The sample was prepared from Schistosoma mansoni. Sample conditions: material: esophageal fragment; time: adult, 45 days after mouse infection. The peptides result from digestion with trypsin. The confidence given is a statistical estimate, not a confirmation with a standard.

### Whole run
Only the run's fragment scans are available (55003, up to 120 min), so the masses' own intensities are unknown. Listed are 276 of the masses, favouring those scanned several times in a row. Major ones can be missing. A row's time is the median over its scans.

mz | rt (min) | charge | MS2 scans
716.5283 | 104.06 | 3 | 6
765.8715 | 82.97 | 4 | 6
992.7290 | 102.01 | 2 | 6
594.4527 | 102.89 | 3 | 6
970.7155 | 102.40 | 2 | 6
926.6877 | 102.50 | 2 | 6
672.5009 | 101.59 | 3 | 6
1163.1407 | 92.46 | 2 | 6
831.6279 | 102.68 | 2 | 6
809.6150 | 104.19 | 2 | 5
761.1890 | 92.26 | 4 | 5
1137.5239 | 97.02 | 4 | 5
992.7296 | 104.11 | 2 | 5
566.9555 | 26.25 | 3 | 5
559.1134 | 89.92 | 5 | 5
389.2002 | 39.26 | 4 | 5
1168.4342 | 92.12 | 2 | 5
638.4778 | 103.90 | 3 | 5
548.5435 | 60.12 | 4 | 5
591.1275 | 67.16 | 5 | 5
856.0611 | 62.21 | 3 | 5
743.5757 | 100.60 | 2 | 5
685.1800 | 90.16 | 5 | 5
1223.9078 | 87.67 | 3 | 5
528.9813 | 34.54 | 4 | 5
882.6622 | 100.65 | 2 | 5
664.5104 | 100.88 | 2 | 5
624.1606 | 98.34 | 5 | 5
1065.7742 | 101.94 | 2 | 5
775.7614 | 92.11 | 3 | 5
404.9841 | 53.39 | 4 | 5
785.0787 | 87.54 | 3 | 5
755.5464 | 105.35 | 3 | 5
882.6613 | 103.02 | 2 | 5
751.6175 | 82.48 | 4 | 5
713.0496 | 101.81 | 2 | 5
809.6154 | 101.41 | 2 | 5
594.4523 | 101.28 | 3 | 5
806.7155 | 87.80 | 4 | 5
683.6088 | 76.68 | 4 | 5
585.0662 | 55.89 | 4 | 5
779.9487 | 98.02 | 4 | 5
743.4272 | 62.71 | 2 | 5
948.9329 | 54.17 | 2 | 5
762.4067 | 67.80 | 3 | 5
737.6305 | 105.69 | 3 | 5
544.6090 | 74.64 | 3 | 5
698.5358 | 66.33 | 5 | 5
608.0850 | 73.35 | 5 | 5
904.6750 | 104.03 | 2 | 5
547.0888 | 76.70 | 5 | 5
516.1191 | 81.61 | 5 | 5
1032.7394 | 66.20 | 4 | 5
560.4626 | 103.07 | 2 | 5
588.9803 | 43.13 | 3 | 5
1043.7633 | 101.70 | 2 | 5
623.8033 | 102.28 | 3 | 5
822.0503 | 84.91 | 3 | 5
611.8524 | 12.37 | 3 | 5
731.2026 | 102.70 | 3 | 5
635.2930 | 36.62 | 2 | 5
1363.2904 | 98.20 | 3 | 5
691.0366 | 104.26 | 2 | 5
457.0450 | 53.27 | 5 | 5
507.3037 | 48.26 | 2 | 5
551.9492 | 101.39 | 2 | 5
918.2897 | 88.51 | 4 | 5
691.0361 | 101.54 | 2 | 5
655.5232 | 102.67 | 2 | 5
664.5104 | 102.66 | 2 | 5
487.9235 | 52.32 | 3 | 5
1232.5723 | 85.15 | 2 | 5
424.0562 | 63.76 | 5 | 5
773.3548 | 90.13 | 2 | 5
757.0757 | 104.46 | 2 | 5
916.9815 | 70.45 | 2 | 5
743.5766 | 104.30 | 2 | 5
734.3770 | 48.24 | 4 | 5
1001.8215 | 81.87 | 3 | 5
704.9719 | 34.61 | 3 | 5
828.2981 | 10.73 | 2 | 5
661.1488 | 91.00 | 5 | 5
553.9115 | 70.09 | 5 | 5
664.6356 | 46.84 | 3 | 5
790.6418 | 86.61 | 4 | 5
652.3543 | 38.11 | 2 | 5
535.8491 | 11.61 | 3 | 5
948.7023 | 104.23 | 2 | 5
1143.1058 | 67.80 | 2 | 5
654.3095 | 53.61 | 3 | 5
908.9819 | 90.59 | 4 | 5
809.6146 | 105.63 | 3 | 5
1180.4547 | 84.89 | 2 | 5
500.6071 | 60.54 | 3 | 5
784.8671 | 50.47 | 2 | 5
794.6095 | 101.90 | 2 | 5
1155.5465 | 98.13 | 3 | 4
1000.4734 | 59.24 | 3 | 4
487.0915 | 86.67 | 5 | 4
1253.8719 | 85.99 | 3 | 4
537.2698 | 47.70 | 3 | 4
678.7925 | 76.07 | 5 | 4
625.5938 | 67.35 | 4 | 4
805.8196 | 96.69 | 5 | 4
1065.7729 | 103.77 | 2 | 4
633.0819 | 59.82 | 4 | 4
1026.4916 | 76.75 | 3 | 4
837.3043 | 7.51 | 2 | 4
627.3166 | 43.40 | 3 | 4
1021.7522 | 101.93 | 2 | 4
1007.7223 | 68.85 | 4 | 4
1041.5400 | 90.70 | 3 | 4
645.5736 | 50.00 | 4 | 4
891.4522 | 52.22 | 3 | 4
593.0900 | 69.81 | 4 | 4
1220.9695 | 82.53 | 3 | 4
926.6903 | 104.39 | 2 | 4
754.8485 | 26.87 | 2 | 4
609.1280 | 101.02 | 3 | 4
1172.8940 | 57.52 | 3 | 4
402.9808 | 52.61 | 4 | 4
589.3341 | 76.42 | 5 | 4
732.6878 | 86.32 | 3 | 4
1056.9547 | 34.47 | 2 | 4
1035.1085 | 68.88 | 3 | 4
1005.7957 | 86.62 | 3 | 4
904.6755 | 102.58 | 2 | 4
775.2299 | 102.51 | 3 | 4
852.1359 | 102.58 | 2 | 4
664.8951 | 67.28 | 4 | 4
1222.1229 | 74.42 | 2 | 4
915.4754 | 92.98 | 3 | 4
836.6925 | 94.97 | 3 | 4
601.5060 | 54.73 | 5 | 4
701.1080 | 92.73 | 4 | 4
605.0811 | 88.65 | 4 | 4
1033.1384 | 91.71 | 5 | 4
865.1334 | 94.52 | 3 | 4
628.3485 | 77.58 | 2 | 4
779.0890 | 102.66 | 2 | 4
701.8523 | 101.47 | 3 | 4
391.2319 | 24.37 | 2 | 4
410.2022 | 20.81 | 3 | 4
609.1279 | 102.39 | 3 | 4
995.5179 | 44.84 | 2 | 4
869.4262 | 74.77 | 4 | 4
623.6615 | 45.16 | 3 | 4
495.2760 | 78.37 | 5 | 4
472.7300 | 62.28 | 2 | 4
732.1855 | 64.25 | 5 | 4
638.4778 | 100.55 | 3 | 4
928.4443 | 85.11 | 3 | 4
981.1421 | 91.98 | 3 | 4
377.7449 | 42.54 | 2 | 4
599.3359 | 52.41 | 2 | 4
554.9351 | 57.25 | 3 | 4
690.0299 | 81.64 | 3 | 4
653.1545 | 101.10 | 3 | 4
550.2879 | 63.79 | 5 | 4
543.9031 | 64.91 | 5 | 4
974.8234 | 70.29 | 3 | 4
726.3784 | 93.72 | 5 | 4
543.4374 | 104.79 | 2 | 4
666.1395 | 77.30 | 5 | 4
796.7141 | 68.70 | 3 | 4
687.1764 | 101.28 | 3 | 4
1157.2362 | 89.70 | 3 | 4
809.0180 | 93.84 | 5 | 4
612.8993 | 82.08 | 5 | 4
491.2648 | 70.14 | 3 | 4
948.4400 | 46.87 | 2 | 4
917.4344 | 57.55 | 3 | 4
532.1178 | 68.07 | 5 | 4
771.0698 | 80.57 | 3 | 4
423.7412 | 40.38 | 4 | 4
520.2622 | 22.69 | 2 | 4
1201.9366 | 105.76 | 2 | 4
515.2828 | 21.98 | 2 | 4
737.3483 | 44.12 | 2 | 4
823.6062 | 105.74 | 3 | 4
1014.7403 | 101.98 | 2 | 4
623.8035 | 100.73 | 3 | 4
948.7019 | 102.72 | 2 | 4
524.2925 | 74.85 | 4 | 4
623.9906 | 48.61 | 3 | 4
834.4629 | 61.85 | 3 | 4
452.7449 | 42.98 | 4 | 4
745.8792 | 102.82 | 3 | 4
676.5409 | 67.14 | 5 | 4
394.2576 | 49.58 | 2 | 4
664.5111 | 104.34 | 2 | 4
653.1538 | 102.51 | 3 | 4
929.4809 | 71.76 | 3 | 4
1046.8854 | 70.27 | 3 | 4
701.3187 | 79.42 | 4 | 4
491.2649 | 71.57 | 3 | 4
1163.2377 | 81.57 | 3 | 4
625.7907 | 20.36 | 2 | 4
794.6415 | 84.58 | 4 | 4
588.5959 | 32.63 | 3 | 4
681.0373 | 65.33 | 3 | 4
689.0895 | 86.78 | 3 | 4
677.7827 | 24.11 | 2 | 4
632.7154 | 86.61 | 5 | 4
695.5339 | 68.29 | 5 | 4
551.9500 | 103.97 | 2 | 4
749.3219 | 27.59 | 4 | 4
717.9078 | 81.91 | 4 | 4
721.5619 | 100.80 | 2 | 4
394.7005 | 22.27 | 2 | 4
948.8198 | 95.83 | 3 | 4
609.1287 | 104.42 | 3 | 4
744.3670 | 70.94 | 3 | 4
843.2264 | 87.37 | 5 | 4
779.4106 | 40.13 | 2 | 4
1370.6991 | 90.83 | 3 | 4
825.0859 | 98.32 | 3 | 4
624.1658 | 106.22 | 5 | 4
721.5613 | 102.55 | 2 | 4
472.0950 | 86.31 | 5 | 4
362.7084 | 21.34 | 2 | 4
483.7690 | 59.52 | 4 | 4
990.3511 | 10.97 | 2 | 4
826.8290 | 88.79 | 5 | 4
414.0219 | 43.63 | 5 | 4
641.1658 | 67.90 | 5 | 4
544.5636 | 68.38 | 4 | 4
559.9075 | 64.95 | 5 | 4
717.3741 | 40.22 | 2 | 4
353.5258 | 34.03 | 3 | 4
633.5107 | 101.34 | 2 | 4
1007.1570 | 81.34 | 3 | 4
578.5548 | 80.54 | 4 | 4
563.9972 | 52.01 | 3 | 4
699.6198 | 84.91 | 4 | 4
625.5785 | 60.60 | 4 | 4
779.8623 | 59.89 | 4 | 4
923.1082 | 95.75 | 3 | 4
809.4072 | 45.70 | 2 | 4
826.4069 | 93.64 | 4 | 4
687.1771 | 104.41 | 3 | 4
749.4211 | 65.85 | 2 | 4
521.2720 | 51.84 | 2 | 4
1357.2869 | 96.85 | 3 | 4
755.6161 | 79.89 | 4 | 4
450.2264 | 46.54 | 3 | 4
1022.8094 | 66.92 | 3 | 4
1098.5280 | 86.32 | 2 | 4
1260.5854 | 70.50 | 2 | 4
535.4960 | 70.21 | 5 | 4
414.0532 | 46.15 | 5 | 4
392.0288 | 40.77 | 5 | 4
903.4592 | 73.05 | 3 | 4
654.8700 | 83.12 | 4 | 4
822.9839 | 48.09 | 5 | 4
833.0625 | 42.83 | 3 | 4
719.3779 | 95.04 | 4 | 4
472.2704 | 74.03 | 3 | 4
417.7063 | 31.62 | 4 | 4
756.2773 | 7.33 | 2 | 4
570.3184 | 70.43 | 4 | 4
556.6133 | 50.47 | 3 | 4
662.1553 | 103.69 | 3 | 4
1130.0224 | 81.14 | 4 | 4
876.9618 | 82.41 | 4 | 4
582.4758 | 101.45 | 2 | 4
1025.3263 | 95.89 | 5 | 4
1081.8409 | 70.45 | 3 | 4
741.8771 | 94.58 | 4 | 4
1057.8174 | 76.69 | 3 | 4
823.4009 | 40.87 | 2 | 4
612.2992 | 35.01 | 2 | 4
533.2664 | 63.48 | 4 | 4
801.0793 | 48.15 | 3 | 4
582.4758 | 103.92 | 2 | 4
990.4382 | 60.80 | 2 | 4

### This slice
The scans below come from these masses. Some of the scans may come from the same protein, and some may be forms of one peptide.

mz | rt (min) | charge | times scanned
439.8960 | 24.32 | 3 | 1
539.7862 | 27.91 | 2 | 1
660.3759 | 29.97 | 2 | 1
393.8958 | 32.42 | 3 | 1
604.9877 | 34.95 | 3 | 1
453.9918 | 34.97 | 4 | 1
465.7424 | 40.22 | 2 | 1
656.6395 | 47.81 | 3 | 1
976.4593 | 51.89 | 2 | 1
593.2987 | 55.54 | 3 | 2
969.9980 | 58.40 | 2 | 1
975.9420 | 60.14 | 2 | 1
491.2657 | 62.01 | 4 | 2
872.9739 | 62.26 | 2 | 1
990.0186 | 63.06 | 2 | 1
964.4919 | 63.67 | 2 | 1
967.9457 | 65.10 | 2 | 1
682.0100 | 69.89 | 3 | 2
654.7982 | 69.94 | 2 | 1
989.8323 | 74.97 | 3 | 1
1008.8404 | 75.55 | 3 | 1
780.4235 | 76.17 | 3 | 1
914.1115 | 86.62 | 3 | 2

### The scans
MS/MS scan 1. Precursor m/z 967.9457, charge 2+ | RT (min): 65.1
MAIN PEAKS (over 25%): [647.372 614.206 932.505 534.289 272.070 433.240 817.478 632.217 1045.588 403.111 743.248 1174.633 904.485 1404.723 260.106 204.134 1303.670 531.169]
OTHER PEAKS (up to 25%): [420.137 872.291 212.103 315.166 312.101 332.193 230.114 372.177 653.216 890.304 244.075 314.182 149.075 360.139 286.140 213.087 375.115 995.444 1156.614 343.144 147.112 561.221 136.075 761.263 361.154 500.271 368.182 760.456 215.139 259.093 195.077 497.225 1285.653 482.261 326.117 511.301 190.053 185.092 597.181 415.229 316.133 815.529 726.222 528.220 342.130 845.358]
Proposed peptide: (-17.03)-QC(+57.02)MQTEEIDGILTTQGK
Conf.: 99%
Annotation: 647.37 y6, 614.21 b5-18, 932.51 y9, 534.29 y5, 272.07 b2, 433.24 y4, 817.48 y8, 632.22 b5, 1045.59 y10, 403.11 b3, 743.25 b6-18, 1174.63 y11, 1404.72 y13, 260.11 int MQ, 204.13 y2, 1303.67 y12, 531.17 b4, 420.14 int C(+57.02)MQ, 872.29 b7-18, 212.10 int QT-18, 315.17 y3-17, 332.19 y3, 230.11 int QT, 372.18 int EEI, 890.30 b7, 244.08 a2, 314.18 y3-18, 360.14 int TEE, 286.14 int IDG, 375.12 a3, 1156.61 y11-18, 343.14 int MQT-18, 147.11 y1, 761.26 b6, 361.15 int MQT, 760.46 y7, 215.14 int LT, 259.09 int EE, 1285.65 y12-18, 415.23 y4-18, 342.13 int TEE-18

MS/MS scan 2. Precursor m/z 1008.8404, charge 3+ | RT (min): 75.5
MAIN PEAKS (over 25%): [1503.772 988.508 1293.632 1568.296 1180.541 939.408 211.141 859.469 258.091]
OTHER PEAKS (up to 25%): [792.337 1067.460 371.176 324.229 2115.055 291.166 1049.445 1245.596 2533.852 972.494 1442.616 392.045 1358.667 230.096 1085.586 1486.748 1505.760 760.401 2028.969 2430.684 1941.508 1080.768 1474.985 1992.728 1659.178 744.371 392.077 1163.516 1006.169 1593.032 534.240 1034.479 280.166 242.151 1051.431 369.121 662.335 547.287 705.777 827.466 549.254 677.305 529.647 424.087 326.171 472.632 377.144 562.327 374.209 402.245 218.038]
Proposed peptide: (+57.02)-VKDFNVVEPC(+57.02)LYPIIIQFDQEEGSK
Conf.: 45%
Competing matches: VK(+57.02)DFNVVEPC(+57.02)LYPIIIQFDQEEGSK (5%)
The doubt is over which residue is modified.
Annotation (best match): 1503.77 y13, 988.51 b8, 1293.63 y11, 1180.54 y10, 939.41 y8, 859.47 b7, 258.09 int PC(+57.02), 792.34 y7, 1067.46 y9, 371.18 int PC(+57.02)L, 324.23 int PII, 291.17 y3, 1049.45 y9-18, 1245.60 b10, 1358.67 b11, 230.10 int PC(+57.02)-28, 1486.75 y13-17, 760.40 b6, 744.37 int PC(+57.02)LYPI, 1163.52 y10-17, 534.24 y9^2, 242.15 int IQ, 547.29 b4, 549.25 y5, 677.31 y6, 326.17 int VEP, 377.14 int DFN, 374.21 int LYP

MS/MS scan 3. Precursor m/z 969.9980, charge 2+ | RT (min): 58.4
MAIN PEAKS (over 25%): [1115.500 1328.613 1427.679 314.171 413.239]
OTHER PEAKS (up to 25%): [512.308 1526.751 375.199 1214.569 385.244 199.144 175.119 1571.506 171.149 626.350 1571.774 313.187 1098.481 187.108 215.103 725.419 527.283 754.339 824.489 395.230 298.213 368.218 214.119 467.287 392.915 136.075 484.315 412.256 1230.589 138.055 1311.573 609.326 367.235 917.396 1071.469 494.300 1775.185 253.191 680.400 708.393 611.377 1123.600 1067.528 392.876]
Proposed peptide: VVDVVVNVPTYYTDAER
Conf.: 99%
Annotation: 1115.50 y9, 1328.61 y11, 1427.68 y12, 314.17 b3, 413.24 b4, 512.31 b5, 1526.75 y13, 375.20 y3, 1214.57 y10, 385.24 a4, 199.14 b2, 175.12 y1, 171.15 a2, 313.19 int VVN, 1098.48 y9-17, 187.11 int VD-28, 215.10 int VD, 725.42 b7, 754.34 y6, 824.49 b8, 395.23 b4-18, 298.21 int VVV, 214.12 int VN, 136.08 immonium Y, 484.32 a5, 412.26 int VVVN, 917.40 y7, 494.30 b5-18, 708.39 b7-17, 611.38 b6

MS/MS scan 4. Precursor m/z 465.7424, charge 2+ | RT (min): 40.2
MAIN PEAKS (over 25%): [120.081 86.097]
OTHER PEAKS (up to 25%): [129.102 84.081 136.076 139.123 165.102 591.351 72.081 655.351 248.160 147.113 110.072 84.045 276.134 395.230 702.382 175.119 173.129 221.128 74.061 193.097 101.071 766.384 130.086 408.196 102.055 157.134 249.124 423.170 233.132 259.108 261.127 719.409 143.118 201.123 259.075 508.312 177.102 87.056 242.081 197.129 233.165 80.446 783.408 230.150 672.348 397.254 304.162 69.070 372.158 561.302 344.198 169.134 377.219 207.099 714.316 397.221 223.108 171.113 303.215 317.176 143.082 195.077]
Proposed peptide: FQM(+15.99)LFTK
Conf.: 99%
Annotation: 120.08 immonium F, 86.10 immonium L/I, 129.10 y1-18, 84.08 immonium K-17, 591.35 y5-64, 655.35 y5, 248.16 y2, 147.11 y1, 84.05 immonium Q-17, 276.13 b2, 395.23 y3, 221.13 int FT-28, 74.06 immonium T, 101.07 immonium Q, 766.38 y6-17, 130.09 y1-17, 408.20 int M(+15.99)LF, 249.12 int FT, 423.17 b3, 233.13 int M(+15.99)L-28, 259.11 b2-17, 261.13 int M(+15.99)L, 719.41 y6-64, 508.31 y4, 783.41 y6, 230.15 y2-18, 377.22 y3-18

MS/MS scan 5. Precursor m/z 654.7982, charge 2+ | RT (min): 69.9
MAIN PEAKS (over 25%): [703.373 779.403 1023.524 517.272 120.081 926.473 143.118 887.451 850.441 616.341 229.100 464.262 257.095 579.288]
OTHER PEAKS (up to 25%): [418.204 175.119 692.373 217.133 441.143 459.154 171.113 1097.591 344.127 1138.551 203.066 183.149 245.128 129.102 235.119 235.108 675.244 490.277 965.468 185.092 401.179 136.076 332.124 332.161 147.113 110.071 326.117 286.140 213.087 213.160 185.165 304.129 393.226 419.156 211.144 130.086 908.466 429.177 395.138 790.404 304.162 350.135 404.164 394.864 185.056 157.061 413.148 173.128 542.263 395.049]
Proposed peptide: C(+39.99)LSDFSVVNER
Conf.: 75%
Annotation: 703.37 y6, 517.27 y4, 120.08 immonium F, 850.44 y7, 616.34 y5, 229.10 a2, 257.10 b2, 418.20 y3, 175.12 y1, 441.14 b4-18, 459.15 b4, 344.13 b3, 203.07 int SD, 235.11 int FS, 675.24 b6-18, 965.47 y8, 401.18 y3-17, 332.12 int SDF-18, 326.12 b3-18, 304.16 y2, 350.14 int SDF, 185.06 int SD-18

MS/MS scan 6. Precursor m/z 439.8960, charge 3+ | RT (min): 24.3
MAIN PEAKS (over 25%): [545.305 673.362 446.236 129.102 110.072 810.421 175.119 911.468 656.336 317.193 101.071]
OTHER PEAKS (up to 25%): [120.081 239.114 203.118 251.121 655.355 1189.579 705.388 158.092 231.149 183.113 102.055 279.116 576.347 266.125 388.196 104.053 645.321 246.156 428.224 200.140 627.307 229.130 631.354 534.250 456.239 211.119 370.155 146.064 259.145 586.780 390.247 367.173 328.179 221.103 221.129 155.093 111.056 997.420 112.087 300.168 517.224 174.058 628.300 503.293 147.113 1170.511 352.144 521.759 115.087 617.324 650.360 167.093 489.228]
Proposed peptide: KFMTHQVEAAR
Conf.: 99%
Annotation: 545.31 y5, 673.36 y6, 446.24 y4, 110.07 immonium H, 810.42 y7, 175.12 y1, 911.47 y8, 656.34 y6-17, 317.19 y3, 101.07 immonium Q, 120.08 immonium F, 239.11 int TH, 251.12 int FM-28, 655.36 y6-18, 1189.58 y10, 158.09 y1-17, 102.06 immonium E, 279.12 int FM, 266.13 int HQ, 104.05 immonium M, 645.32 b5, 246.16 y2, 428.22 y4-18, 627.31 b5-18, 229.13 y2-17, 456.24 y8^2, 211.12 int TH-28, 370.16 int MTH, 259.15 b2-17, 586.78 y10-17^2, 367.17 int THQ, 328.18 y6-18^2, 221.10 int TH-18, 112.09 immonium R-17, 300.17 y3-17, 517.22 int FMTH, 352.14 int MTH-18, 521.76 y9^2, 617.32 a5

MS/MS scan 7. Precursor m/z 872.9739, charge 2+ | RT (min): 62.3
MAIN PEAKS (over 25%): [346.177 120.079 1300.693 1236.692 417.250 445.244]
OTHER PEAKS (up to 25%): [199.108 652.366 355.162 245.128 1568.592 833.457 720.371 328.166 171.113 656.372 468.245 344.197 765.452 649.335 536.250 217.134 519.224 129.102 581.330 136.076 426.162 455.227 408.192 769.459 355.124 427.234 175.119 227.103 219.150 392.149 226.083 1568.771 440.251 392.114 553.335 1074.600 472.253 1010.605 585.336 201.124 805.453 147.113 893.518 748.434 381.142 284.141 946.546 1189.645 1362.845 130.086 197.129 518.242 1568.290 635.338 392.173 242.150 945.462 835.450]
Proposed peptide: TPFVPEQILAIQM(+15.99)NK
Conf.: 90%
Annotation: 346.18 b3, 120.08 immonium F, 1300.69 y11, 1236.69 y11-64, 417.25 a4, 445.24 b4, 199.11 b2, 652.37 int PEQILA, 355.16 int PEQ, 245.13 int PF, 833.46 y7, 720.37 y6, 328.17 b3-18, 171.11 a2, 656.37 y6-64, 468.25 int PEQI, 344.20 int PFV, 649.34 y5, 536.25 y4, 217.13 int PF-28, 519.22 y4-17, 129.10 y1-18, 581.33 int PEQIL, 408.19 y3, 769.46 y7-64, 427.23 b4-18, 227.10 int PE, 1074.60 y9, 472.25 y4-64, 1010.61 y9-64, 585.34 y5-64, 147.11 y1, 946.55 y8, 130.09 y1-17, 197.13 int VP, 518.24 y4-18, 242.15 int QI

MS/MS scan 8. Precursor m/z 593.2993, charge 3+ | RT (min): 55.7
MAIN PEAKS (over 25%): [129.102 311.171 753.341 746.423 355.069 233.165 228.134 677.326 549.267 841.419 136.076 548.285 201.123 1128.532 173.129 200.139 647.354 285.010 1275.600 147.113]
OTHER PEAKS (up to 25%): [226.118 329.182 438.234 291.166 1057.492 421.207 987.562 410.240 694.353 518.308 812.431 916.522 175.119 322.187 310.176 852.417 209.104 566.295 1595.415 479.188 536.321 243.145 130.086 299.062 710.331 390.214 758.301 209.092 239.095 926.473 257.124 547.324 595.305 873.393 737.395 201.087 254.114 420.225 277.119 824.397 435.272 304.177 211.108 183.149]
Proposed peptide: LFNKFASEFQQQYK
Conf.: 85%
Competing matches: LNFKFASEFQQQYK (15%)
Two adjacent residues could be the other way round.
Annotation (best match): 129.10 y1-18, 233.17 a2, 677.33 y5-17, 549.27 y4-17, 841.42 y6, 136.08 immonium Y, 548.29 y4-18, 1128.53 y9, 1275.60 y10, 147.11 y1, 438.23 y3, 1057.49 y8, 694.35 y5, 310.18 y2, 566.30 y4, 130.09 y1-17, 390.21 int FNK, 420.23 y3-18, 824.40 y6-17, 211.11 y3-17^2
Probably mixed in: HAIITFENVGEEFSGK, charge 3, m/z 593.30; its peaks: 209.10 b2, 291.17 y3, 322.19 b3, 435.27 b4, 536.32 b5, 753.34 y7, 812.43 b7, 926.47 b8

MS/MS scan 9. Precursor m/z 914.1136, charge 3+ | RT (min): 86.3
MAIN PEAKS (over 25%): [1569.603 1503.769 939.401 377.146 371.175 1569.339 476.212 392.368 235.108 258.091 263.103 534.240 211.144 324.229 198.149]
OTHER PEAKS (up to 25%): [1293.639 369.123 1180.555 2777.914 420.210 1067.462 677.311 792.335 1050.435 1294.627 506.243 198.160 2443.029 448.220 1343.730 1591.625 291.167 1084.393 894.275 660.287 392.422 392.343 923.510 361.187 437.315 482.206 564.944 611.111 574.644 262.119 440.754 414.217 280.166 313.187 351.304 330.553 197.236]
Proposed peptide: DFNVVEPC(+57.02)LYPIIIQFDQEEGSK
Conf.: 99%
Annotation: 1503.77 y13, 939.40 y8, 377.15 b3, 371.18 int PC(+57.02)L, 476.21 b4, 235.11 a2, 258.09 int PC(+57.02), 263.10 b2, 534.24 y9^2, 211.14 int PI, 324.23 int PII, 1293.64 y11, 1180.56 y10, 420.21 y4, 1067.46 y9, 677.31 y6, 792.34 y7, 1050.44 y9-17, 448.22 a4, 291.17 y3, 660.29 y6-17, 361.19 int FNV, 437.32 int PIII, 262.12 int FN, 313.19 int NVV

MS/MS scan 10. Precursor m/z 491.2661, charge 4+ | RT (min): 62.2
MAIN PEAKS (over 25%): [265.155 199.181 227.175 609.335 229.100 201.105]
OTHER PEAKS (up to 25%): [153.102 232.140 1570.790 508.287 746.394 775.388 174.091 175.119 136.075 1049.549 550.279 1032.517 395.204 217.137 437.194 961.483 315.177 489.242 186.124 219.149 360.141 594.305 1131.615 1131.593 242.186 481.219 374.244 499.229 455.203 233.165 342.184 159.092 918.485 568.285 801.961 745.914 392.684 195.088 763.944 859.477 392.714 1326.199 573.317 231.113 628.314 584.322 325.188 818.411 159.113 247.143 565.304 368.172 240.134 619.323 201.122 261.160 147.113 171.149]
Proposed peptide: MPMIKNVVASVFRQEGR
Conf.: 90%
Annotation: 229.10 b2, 201.11 a2, 232.14 y2, 775.39 y6-17, 175.12 y1, 1049.55 y9, 1032.52 y9-17, 961.48 y8-17, 489.24 y4, 360.14 b3, 1131.59 y10-17, 342.18 int PMI, 801.96 y14^2, 628.31 y5-17, 584.32 int PMIKN

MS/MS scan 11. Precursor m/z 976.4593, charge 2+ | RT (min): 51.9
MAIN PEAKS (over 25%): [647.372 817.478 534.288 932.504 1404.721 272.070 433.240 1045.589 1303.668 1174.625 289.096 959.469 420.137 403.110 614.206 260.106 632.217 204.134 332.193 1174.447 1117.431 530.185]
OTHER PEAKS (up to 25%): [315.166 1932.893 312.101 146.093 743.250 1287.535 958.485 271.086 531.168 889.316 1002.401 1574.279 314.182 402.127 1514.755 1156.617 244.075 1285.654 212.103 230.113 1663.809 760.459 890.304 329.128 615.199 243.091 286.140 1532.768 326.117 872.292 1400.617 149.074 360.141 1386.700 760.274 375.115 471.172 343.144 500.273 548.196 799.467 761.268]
Against scan 1, the neutral mass is about 17.03 Da heavier. Shared peaks include scan 1's y6, y7, y8, y9, y10, y11, y12 and y13. Shifted by that mass: that scan's b2 to 289.10, b3 to 420.14, b4 to 548.20.
Proposed peptide: QC(+57.02)MQTEEIDGILTTQGK
Conf.: 99%
Annotation: 647.37 y6, 817.48 y8, 534.29 y5, 932.50 y9, 1404.72 y13, 272.07 b2-17, 433.24 y4, 1045.59 y10, 1303.67 y12, 1174.63 y11, 289.10 b2, 420.14 b3, 403.11 b3-17, 260.11 int MQ, 632.22 b5-17, 204.13 y2, 332.19 y3, 1174.45 b10-18, 1117.43 b9-18, 530.19 b4-18, 315.17 y3-17, 1287.54 b11-18, 271.09 b2-18, 531.17 b4-17, 889.32 b7-18, 1002.40 b8-18, 314.18 y3-18, 402.13 b3-18, 1156.62 y11-18, 1285.65 y12-18, 212.10 int QT-18, 230.11 int QT, 1663.81 y15, 760.46 y7, 890.30 b7-17, 286.14 int IDG, 1532.77 y14, 1400.62 b12-18, 360.14 int TEE, 1386.70 y13-18, 760.27 b6-18, 548.20 b4, 799.47 y8-18

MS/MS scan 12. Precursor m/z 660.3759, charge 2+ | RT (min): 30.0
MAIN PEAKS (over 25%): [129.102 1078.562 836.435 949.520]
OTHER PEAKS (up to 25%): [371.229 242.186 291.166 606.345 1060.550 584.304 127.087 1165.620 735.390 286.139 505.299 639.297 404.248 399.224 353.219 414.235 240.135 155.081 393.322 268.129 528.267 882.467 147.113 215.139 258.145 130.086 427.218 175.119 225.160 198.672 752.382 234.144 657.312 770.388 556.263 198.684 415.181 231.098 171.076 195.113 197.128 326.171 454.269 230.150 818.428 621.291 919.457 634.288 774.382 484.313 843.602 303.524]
Proposed peptide: LKEITETTIGSK
Conf.: 99%
Annotation: 129.10 y1-18, 1078.56 y10, 836.44 y8, 949.52 y9, 371.23 b3, 242.19 b2, 291.17 y3, 606.35 y6, 1060.55 y10-18, 735.39 y7, 505.30 y5, 404.25 y4, 399.22 b7-18^2, 353.22 b3-18, 240.14 int KE-18, 147.11 y1, 215.14 int IT, 258.15 int KE, 130.09 y1-17, 225.16 b2-17, 234.14 y2, 231.10 int TE, 197.13 int IT-18, 230.15 int KE-28, 818.43 y8-18, 484.31 b4

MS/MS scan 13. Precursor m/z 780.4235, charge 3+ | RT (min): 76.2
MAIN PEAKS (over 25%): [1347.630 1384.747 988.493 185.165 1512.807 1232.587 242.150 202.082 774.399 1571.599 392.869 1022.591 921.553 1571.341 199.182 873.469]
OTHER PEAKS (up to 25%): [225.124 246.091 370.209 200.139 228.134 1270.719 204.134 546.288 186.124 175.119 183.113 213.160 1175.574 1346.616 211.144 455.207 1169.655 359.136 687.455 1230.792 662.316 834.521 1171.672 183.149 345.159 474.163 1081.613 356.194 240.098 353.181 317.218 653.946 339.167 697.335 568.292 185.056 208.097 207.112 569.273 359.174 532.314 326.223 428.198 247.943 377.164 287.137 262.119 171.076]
Proposed peptide: LQQVMNIQNTFTSFTRLLGK
Conf.: 99%
Annotation: 1384.75 y12, 1512.81 y13, 242.15 b2, 1022.59 y9, 921.55 y8, 225.12 b2-17, 370.21 b3, 1270.72 y11, 204.13 y2, 186.12 y2-18, 1169.66 y10, 687.46 y6, 834.52 y7, 345.16 int VMN, 356.19 int QQV, 353.18 b3-17, 317.22 y3, 697.34 b6-17, 359.17 int QVM

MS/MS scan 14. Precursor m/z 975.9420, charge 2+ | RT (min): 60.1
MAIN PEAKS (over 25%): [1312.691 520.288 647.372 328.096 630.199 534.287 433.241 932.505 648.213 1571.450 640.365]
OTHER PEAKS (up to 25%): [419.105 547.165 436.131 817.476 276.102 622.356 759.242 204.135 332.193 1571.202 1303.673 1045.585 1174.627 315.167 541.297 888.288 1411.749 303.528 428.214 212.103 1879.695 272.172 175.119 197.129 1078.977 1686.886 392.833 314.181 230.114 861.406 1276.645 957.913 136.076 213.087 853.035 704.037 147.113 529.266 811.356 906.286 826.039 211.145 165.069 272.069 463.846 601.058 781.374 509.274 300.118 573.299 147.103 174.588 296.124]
Relative to scan 1, this peptide measures about 15.99 Da heavier. Shared peaks include scan 1's y4, y5, y6, y8, y9, y10, y11 and y12. Shifted by that mass: scan 1's b3 to 419.11, b4 to 547.17, b5 to 648.21, b7 to 906.29.
Proposed peptide: (-17.03)-QC(+57.02)M(+15.99)QTEEIDGILTTQGK
Conf.: 99%
Annotation: 647.37 y6, 630.20 b5-18, 534.29 y5, 433.24 y4, 932.51 y9, 648.21 b5, 419.11 b3, 547.17 b4, 436.13 int C(+57.02)M(+15.99)Q, 817.48 y8, 276.10 int M(+15.99)Q, 759.24 b6-18, 204.14 y2, 332.19 y3, 1303.67 y12, 1045.59 y10, 1174.63 y11, 315.17 y3-17, 888.29 b7-18, 212.10 int QT-18, 314.18 y3-18, 230.11 int QT, 147.11 y1, 906.29 b7, 272.07 b2

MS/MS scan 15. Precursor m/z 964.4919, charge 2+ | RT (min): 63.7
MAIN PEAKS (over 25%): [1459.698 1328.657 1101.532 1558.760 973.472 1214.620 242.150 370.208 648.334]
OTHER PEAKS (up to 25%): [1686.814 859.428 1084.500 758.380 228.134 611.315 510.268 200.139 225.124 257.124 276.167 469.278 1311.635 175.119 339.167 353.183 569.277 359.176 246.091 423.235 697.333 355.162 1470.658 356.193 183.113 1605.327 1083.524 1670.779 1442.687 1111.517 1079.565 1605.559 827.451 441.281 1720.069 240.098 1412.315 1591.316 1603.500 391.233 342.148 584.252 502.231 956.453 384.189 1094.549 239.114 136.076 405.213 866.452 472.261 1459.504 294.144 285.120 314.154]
Relative to scan 13, the neutral mass is about 411.28 Da lighter. The peaks in common include that scan's b2 and b3. Shifted by that mass: that scan's y6 to 276.17 (y2 here), y7 to 423.24 (y3 here), y8 to 510.27 (y4 here), y9 to 611.32 (y5 here), y10 to 758.38 (y6 here).
Proposed peptide: LQQVMNIQNTFTSFTR
Conf.: 99%
Annotation: 1459.70 y12, 1328.66 y11, 1101.53 y9, 1558.76 y13, 973.47 y8, 1214.62 y10, 242.15 b2, 370.21 b3, 1686.81 y14, 859.43 y7, 1084.50 y9-17, 758.38 y6, 228.13 int QV, 611.32 y5, 510.27 y4, 200.14 int QV-28, 225.12 b2-17, 257.12 int QQ, 276.17 y2, 469.28 b4, 1311.64 y11-17, 175.12 y1, 353.18 b3-17, 359.18 int QVM, 246.09 int MN, 423.24 y3, 697.33 b6-17, 356.19 int QQV, 1083.52 y9-18, 1442.69 y12-17, 827.45 b7, 441.28 a4, 956.45 y8-17

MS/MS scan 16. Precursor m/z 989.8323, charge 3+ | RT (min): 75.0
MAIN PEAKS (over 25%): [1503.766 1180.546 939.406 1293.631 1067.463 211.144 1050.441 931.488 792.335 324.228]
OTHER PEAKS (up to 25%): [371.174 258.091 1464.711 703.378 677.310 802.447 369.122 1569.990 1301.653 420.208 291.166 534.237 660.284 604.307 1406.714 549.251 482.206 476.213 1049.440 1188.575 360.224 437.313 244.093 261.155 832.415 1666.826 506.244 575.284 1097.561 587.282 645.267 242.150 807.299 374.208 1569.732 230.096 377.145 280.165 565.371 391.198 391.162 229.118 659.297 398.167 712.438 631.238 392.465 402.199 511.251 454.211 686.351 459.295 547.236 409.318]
Compared with scan 9, this peptide measures about 227.16 Da heavier. Recurring here: that scan's y6, y7, y8, y9, y9^2, y10, y11 and y13. Moved by the same mass: scan 9's b3 to 604.31 (b5 here), b4 to 703.38 (b6 here).
Proposed peptide: VKDFNVVEPC(+57.02)LYPIIIQFDQEEGSK
Conf.: 99%
Annotation: 1503.77 y13, 1180.55 y10, 939.41 y8, 1293.63 y11, 1067.46 y9, 211.14 b2-17, 1050.44 y9-17, 931.49 b8, 792.34 y7, 324.23 int PII, 371.17 int PC(+57.02)L, 258.09 int PC(+57.02), 1464.71 b12, 703.38 b6, 677.31 y6, 802.45 b7, 1301.65 b11, 420.21 y4, 291.17 y3, 534.24 y9^2, 660.28 y6-17, 604.31 b5, 1406.71 y12, 549.25 y5, 476.21 int DFNV, 1188.58 b10, 437.31 int PIII, 244.09 int DQ, 1666.83 y14, 587.28 b5-17, 242.15 int IQ, 374.21 int LYP, 230.10 int PC(+57.02)-28, 377.15 int DFN, 565.37 int PIIIQ, 391.20 int KDF, 391.16 int QFD, 229.12 int VE, 659.30 y6-18, 712.44 int PIIIQF, 402.20 y4-18, 686.35 b6-17

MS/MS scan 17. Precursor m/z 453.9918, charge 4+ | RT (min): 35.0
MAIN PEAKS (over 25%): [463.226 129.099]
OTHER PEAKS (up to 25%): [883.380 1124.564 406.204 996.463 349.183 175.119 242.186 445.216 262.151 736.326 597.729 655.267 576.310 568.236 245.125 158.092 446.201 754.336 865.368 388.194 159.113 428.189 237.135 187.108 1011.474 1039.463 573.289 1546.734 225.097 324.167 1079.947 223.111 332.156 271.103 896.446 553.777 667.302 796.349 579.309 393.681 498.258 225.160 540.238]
Proposed peptide: LKSEDVHSVELIGGSSR
Conf.: 99%
Annotation: 463.23 y5, 1124.56 b10, 406.20 y4, 349.18 y3, 175.12 y1, 242.19 b2, 445.22 y5-18, 262.15 y2, 576.31 y6, 245.13 y2-17, 158.09 y1-17, 446.20 y5-17, 388.19 y4-18, 159.11 int SV-28, 237.14 int VH, 187.11 int SV, 573.29 b5, 225.10 int HS, 324.17 int VHS, 223.11 y5-18^2, 332.16 y3-17, 896.45 b8, 553.78 b10-18^2, 498.26 b9^2, 225.16 b2-17

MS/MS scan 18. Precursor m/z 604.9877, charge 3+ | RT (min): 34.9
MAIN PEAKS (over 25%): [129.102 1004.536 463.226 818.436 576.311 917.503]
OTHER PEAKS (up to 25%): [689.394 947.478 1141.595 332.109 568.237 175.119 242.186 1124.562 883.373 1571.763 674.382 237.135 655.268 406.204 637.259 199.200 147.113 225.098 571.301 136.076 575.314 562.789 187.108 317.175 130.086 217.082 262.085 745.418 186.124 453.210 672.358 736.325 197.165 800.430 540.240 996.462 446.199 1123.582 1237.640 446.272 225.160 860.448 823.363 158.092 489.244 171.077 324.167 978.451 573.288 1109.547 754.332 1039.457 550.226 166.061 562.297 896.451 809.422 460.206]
The same neutral mass as scan 17, at another charge and at about the same time. Recurring here: scan 17's b2, b5, b8, b10, y1, y4, y5 and y6.
Proposed peptide: LKSEDVHSVELIGGSSR
Conf.: 98%
Annotation: 1004.54 y10, 463.23 y5, 818.44 y8, 576.31 y6, 917.50 y9, 689.39 y7, 1141.60 y11, 332.11 int SED, 175.12 y1, 242.19 b2, 1124.56 b10, 1571.76 y15, 237.14 int VH, 406.20 y4, 225.10 int HS, 571.30 y11^2, 187.11 int SV, 217.08 int SE, 453.21 int HSVE, 672.36 b6, 800.43 y8-18, 446.20 y5-17, 1123.58 y11-18, 1237.64 b11, 225.16 b2-17, 158.09 y1-17, 324.17 int VHS, 573.29 b5, 562.30 y11-18^2, 896.45 b8, 809.42 b7, 460.21 int KSED

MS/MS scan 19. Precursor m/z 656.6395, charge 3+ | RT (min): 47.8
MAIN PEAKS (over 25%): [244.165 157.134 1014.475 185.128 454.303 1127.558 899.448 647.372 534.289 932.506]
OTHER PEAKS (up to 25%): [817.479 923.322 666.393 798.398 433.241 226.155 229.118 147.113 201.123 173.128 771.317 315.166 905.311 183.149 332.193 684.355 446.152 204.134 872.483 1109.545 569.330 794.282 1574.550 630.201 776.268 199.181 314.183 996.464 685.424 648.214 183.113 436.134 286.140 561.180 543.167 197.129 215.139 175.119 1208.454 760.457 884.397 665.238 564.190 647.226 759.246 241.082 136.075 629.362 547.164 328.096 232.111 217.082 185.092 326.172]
Against scan 11, this peptide measures about 15.99 Da heavier. Shared peaks include scan 11's y2, y3, y4, y5, y6, y7, y8 and y9. Shifted by that mass: that scan's b3 to 436.13, b4 to 564.19.
Proposed peptide: QC(+57.02)M(+15.99)QTEEIDGILTTQGK
Conf.: 99%
Annotation: 647.37 y6, 534.29 y5, 932.51 y9, 817.48 y8, 923.32 b7, 433.24 y4, 147.11 y1, 315.17 y3-17, 905.31 b7-18, 332.19 y3, 204.13 y2, 794.28 b6, 776.27 b6-18, 314.18 y3-18, 648.21 b5-17, 436.13 b3, 286.14 int IDG, 1208.45 b10, 760.46 y7, 665.24 b5, 564.19 b4, 647.23 b5-18, 629.36 y6-18, 547.16 b4-17

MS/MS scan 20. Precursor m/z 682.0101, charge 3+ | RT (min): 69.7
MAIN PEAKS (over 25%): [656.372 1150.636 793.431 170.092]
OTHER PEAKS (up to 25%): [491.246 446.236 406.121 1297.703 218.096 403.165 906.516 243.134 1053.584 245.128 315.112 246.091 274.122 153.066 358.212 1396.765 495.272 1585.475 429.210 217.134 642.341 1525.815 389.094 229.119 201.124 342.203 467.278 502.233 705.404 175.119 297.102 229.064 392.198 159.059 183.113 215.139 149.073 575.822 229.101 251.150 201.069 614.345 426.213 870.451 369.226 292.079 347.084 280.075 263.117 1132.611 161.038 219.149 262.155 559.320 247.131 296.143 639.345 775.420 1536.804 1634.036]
Proposed peptide: NMC(+57.02)IEVFPFLHPIPSSR
Conf.: 99%
Annotation: 656.37 y6, 1150.64 y10, 793.43 y7, 446.24 y4, 406.12 b3, 1297.70 y11, 218.10 a2, 403.17 int C(+57.02)IE, 906.52 y8, 243.13 int IE, 1053.58 y9, 245.13 int FP, 246.09 b2, 274.12 int C(+57.02)I, 358.21 int PFL, 1396.77 y12, 495.27 int PFLH, 429.21 y4-17, 217.13 int FP-28, 1525.82 y13, 389.09 b3-17, 229.12 int EV, 201.12 int EV-28, 342.20 int IEV, 502.23 int C(+57.02)IEV, 705.40 int PFLHPI, 175.12 y1, 229.06 b2-17, 392.20 int FPF, 215.14 int IE-28, 575.82 y10^2, 251.15 int LH, 292.08 int MC(+57.02), 559.32 y5, 639.35 y6-17, 775.42 y7-18

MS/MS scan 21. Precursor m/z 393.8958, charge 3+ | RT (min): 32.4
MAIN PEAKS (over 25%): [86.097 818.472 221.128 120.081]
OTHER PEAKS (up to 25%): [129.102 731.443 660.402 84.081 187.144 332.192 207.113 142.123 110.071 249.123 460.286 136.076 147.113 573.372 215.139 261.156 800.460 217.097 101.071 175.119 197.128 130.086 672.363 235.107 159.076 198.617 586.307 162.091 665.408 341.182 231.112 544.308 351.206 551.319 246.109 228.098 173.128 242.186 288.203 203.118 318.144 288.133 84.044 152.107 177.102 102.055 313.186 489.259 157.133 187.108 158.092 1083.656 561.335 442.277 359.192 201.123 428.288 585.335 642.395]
Proposed peptide: ITFSASLKGQK
Conf.: 99%
Annotation: 86.10 immonium L/I, 818.47 y8, 221.13 int TF-28, 120.08 immonium F, 129.10 y1-18, 731.44 y7, 660.40 y6, 84.08 immonium K-17, 187.14 a2, 332.19 y3, 207.11 int FS-28, 249.12 int TF, 460.29 y4, 147.11 y1, 573.37 y5, 215.14 b2, 800.46 y8-18, 217.10 int FS-18, 101.07 immonium Q, 197.13 b2-18, 130.09 y1-17, 235.11 int FS, 159.08 int SA, 231.11 int TF-18, 246.11 int SAS, 228.10 int SAS-18, 173.13 int SL-28, 242.19 int LK, 84.04 immonium Q-17, 442.28 y4-18, 359.19 int SASL, 201.12 int SL, 642.40 y6-18

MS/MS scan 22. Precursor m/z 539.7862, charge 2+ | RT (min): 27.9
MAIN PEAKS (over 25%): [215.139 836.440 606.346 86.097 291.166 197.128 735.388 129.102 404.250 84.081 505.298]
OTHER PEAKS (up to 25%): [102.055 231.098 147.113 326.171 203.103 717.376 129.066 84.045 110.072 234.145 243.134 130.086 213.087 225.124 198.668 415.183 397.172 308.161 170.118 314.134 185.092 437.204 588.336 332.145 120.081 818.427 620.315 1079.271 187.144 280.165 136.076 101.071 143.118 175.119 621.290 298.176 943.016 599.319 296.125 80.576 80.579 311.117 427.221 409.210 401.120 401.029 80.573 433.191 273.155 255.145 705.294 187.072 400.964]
Against scan 12, this peptide measures about 241.18 Da lighter. Shared peaks include that scan's y1, y2, y3, y4, y5, y6, y7 and y8. Moved by the same mass: that scan's b4 to 243.13 (b2 here).
Proposed peptide: EITETTIGSK
Conf.: 99%
Annotation: 215.14 a2, 836.44 y8, 606.35 y6, 86.10 immonium L/I, 291.17 y3, 735.39 y7, 129.10 y1-18, 404.25 y4, 84.08 immonium K-17, 505.30 y5, 102.06 a1, 231.10 int TE, 147.11 y1, 326.17 b3-18, 203.10 int TT, 717.38 y7-18, 84.05 immonium E-18, 234.15 y2, 243.13 b2, 130.09 y1-17, 213.09 int TE-18, 225.12 b2-18, 314.13 int TET-18, 185.09 int TT-18, 588.34 y6-18, 332.15 int TET, 818.43 y8-18, 433.19 int TETT, 273.16 y3-18

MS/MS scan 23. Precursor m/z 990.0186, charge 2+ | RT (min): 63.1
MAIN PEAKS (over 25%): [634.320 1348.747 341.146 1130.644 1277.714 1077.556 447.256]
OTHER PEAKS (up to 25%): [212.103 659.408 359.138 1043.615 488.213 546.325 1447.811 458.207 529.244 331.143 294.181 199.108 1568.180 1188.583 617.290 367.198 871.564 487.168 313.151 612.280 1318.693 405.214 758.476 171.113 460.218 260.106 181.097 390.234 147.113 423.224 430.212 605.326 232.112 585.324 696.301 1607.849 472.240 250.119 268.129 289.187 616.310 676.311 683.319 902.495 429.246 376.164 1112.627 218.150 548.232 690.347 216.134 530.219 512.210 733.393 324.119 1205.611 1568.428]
Proposed peptide: ATPTC(+57.02)VAFSGDLVLVGTAAK selected as M+1
Conf.: 99%
Annotation: 1348.75 y14, 1130.64 y12, 1277.71 y13, 447.26 y5, 659.41 y7, 359.14 int PTC(+57.02), 1043.62 y11, 546.33 y6, 1447.81 y15, 458.21 int PTC(+57.02)V, 529.24 int PTC(+57.02)VA, 331.14 int C(+57.02)VA, 871.56 y9, 612.28 b6-18, 405.21 int VAFS, 758.48 y8, 390.23 y4, 147.11 y1, 1607.85 y16, 289.19 y3, 676.31 int PTC(+57.02)VAF, 683.32 b7-18, 429.25 y5-18, 1112.63 y12-18, 218.15 y2

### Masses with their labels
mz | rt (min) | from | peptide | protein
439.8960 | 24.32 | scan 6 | KFMTHQVEAAR | Heat shock protein 70 (Hsp70)-4, putative (C4QFX9)
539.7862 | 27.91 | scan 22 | EITETTIGSK | Heat shock protein 70 (Hsp70)-4, putative (C4QFX9)
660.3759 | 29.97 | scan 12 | LKEITETTIGSK | Heat shock protein 70 (Hsp70)-4, putative (C4QFX9)
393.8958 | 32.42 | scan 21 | ITFSASLKGQK | Heat shock protein 70 (Hsp70)-4, putative (C4QFX9)
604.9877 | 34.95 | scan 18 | LKSEDVHSVELIGGSSR | Heat shock protein 70 (Hsp70)-4, putative (C4QFX9)
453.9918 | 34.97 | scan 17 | LKSEDVHSVELIGGSSR | Heat shock protein 70 (Hsp70)-4, putative (C4QFX9)
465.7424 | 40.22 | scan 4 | FQM(+15.99)LFTK | Heat shock protein 70 (Hsp70)-4, putative (C4QFX9)
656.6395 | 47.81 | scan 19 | QC(+57.02)M(+15.99)QTEEIDGILTTQGK | Heat shock protein 70 (Hsp70)-4, putative (C4QFX9)
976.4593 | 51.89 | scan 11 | QC(+57.02)MQTEEIDGILTTQGK | Heat shock protein 70 (Hsp70)-4, putative (C4QFX9)
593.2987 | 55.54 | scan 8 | LFNKFASEFQQQYK | Heat shock protein 70 (Hsp70)-4, putative (C4QFX9)
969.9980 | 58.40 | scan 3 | VVDVVVNVPTYYTDAER | Heat shock protein 70 (Hsp70)-4, putative (C4QFX9)
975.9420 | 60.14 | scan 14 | (-17.03)-QC(+57.02)M(+15.99)QTEEIDGILTTQGK | Heat shock protein 70 (Hsp70)-4, putative (C4QFX9)
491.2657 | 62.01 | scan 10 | MPMIKNVVASVFRQEGR | Heat shock protein 70 (Hsp70)-4, putative (C4QFX9)
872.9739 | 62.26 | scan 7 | TPFVPEQILAIQM(+15.99)NK | Heat shock protein 70 (Hsp70)-4, putative (C4QFX9)
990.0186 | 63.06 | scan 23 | ATPTC(+57.02)VAFSGDLVLVGTAAK selected as M+1 | Heat shock protein 70 (Hsp70)-4, putative (C4QFX9)
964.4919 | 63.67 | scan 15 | LQQVMNIQNTFTSFTR | Heat shock protein 70 (Hsp70)-4, putative (C4QFX9)
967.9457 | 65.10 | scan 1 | (-17.03)-QC(+57.02)MQTEEIDGILTTQGK | Heat shock protein 70 (Hsp70)-4, putative (C4QFX9)
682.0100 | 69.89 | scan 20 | NMC(+57.02)IEVFPFLHPIPSSR | Heat shock protein 70 (Hsp70)-4, putative (C4QFX9)
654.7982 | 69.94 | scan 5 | C(+39.99)LSDFSVVNER (uncertain) | Heat shock protein 70 (Hsp70)-4, putative (C4QFX9), if the peptide is right
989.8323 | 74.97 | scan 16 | VKDFNVVEPC(+57.02)LYPIIIQFDQEEGSK | Heat shock protein 70 (Hsp70)-4, putative (C4QFX9)
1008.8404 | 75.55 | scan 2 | (+57.02)-VKDFNVVEPC(+57.02)LYPIIIQFDQEEGSK (only a guess) | Heat shock protein 70 (Hsp70)-4, putative (C4QFX9), if the peptide is right
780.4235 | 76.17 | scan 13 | LQQVMNIQNTFTSFTRLLGK | Heat shock protein 70 (Hsp70)-4, putative (C4QFX9)
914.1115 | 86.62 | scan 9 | DFNVVEPC(+57.02)LYPIIIQFDQEEGSK | Heat shock protein 70 (Hsp70)-4, putative (C4QFX9)

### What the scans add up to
- Scans 1, 3, 4, 6, 7, 8, 9, 10, 11, 12, 13, 14, 15, 16, 17, 18, 19, 20, 21, 22 and 23: 17 peptides of Heat shock protein 70 (Hsp70)-4, putative (C4QFX9). These scans cover residues 36-75, 87-97, 101-155, 242-255, 319-325, 332-365 and 391-449 of its 847 residues. Scans 2 and 5 may belong here too.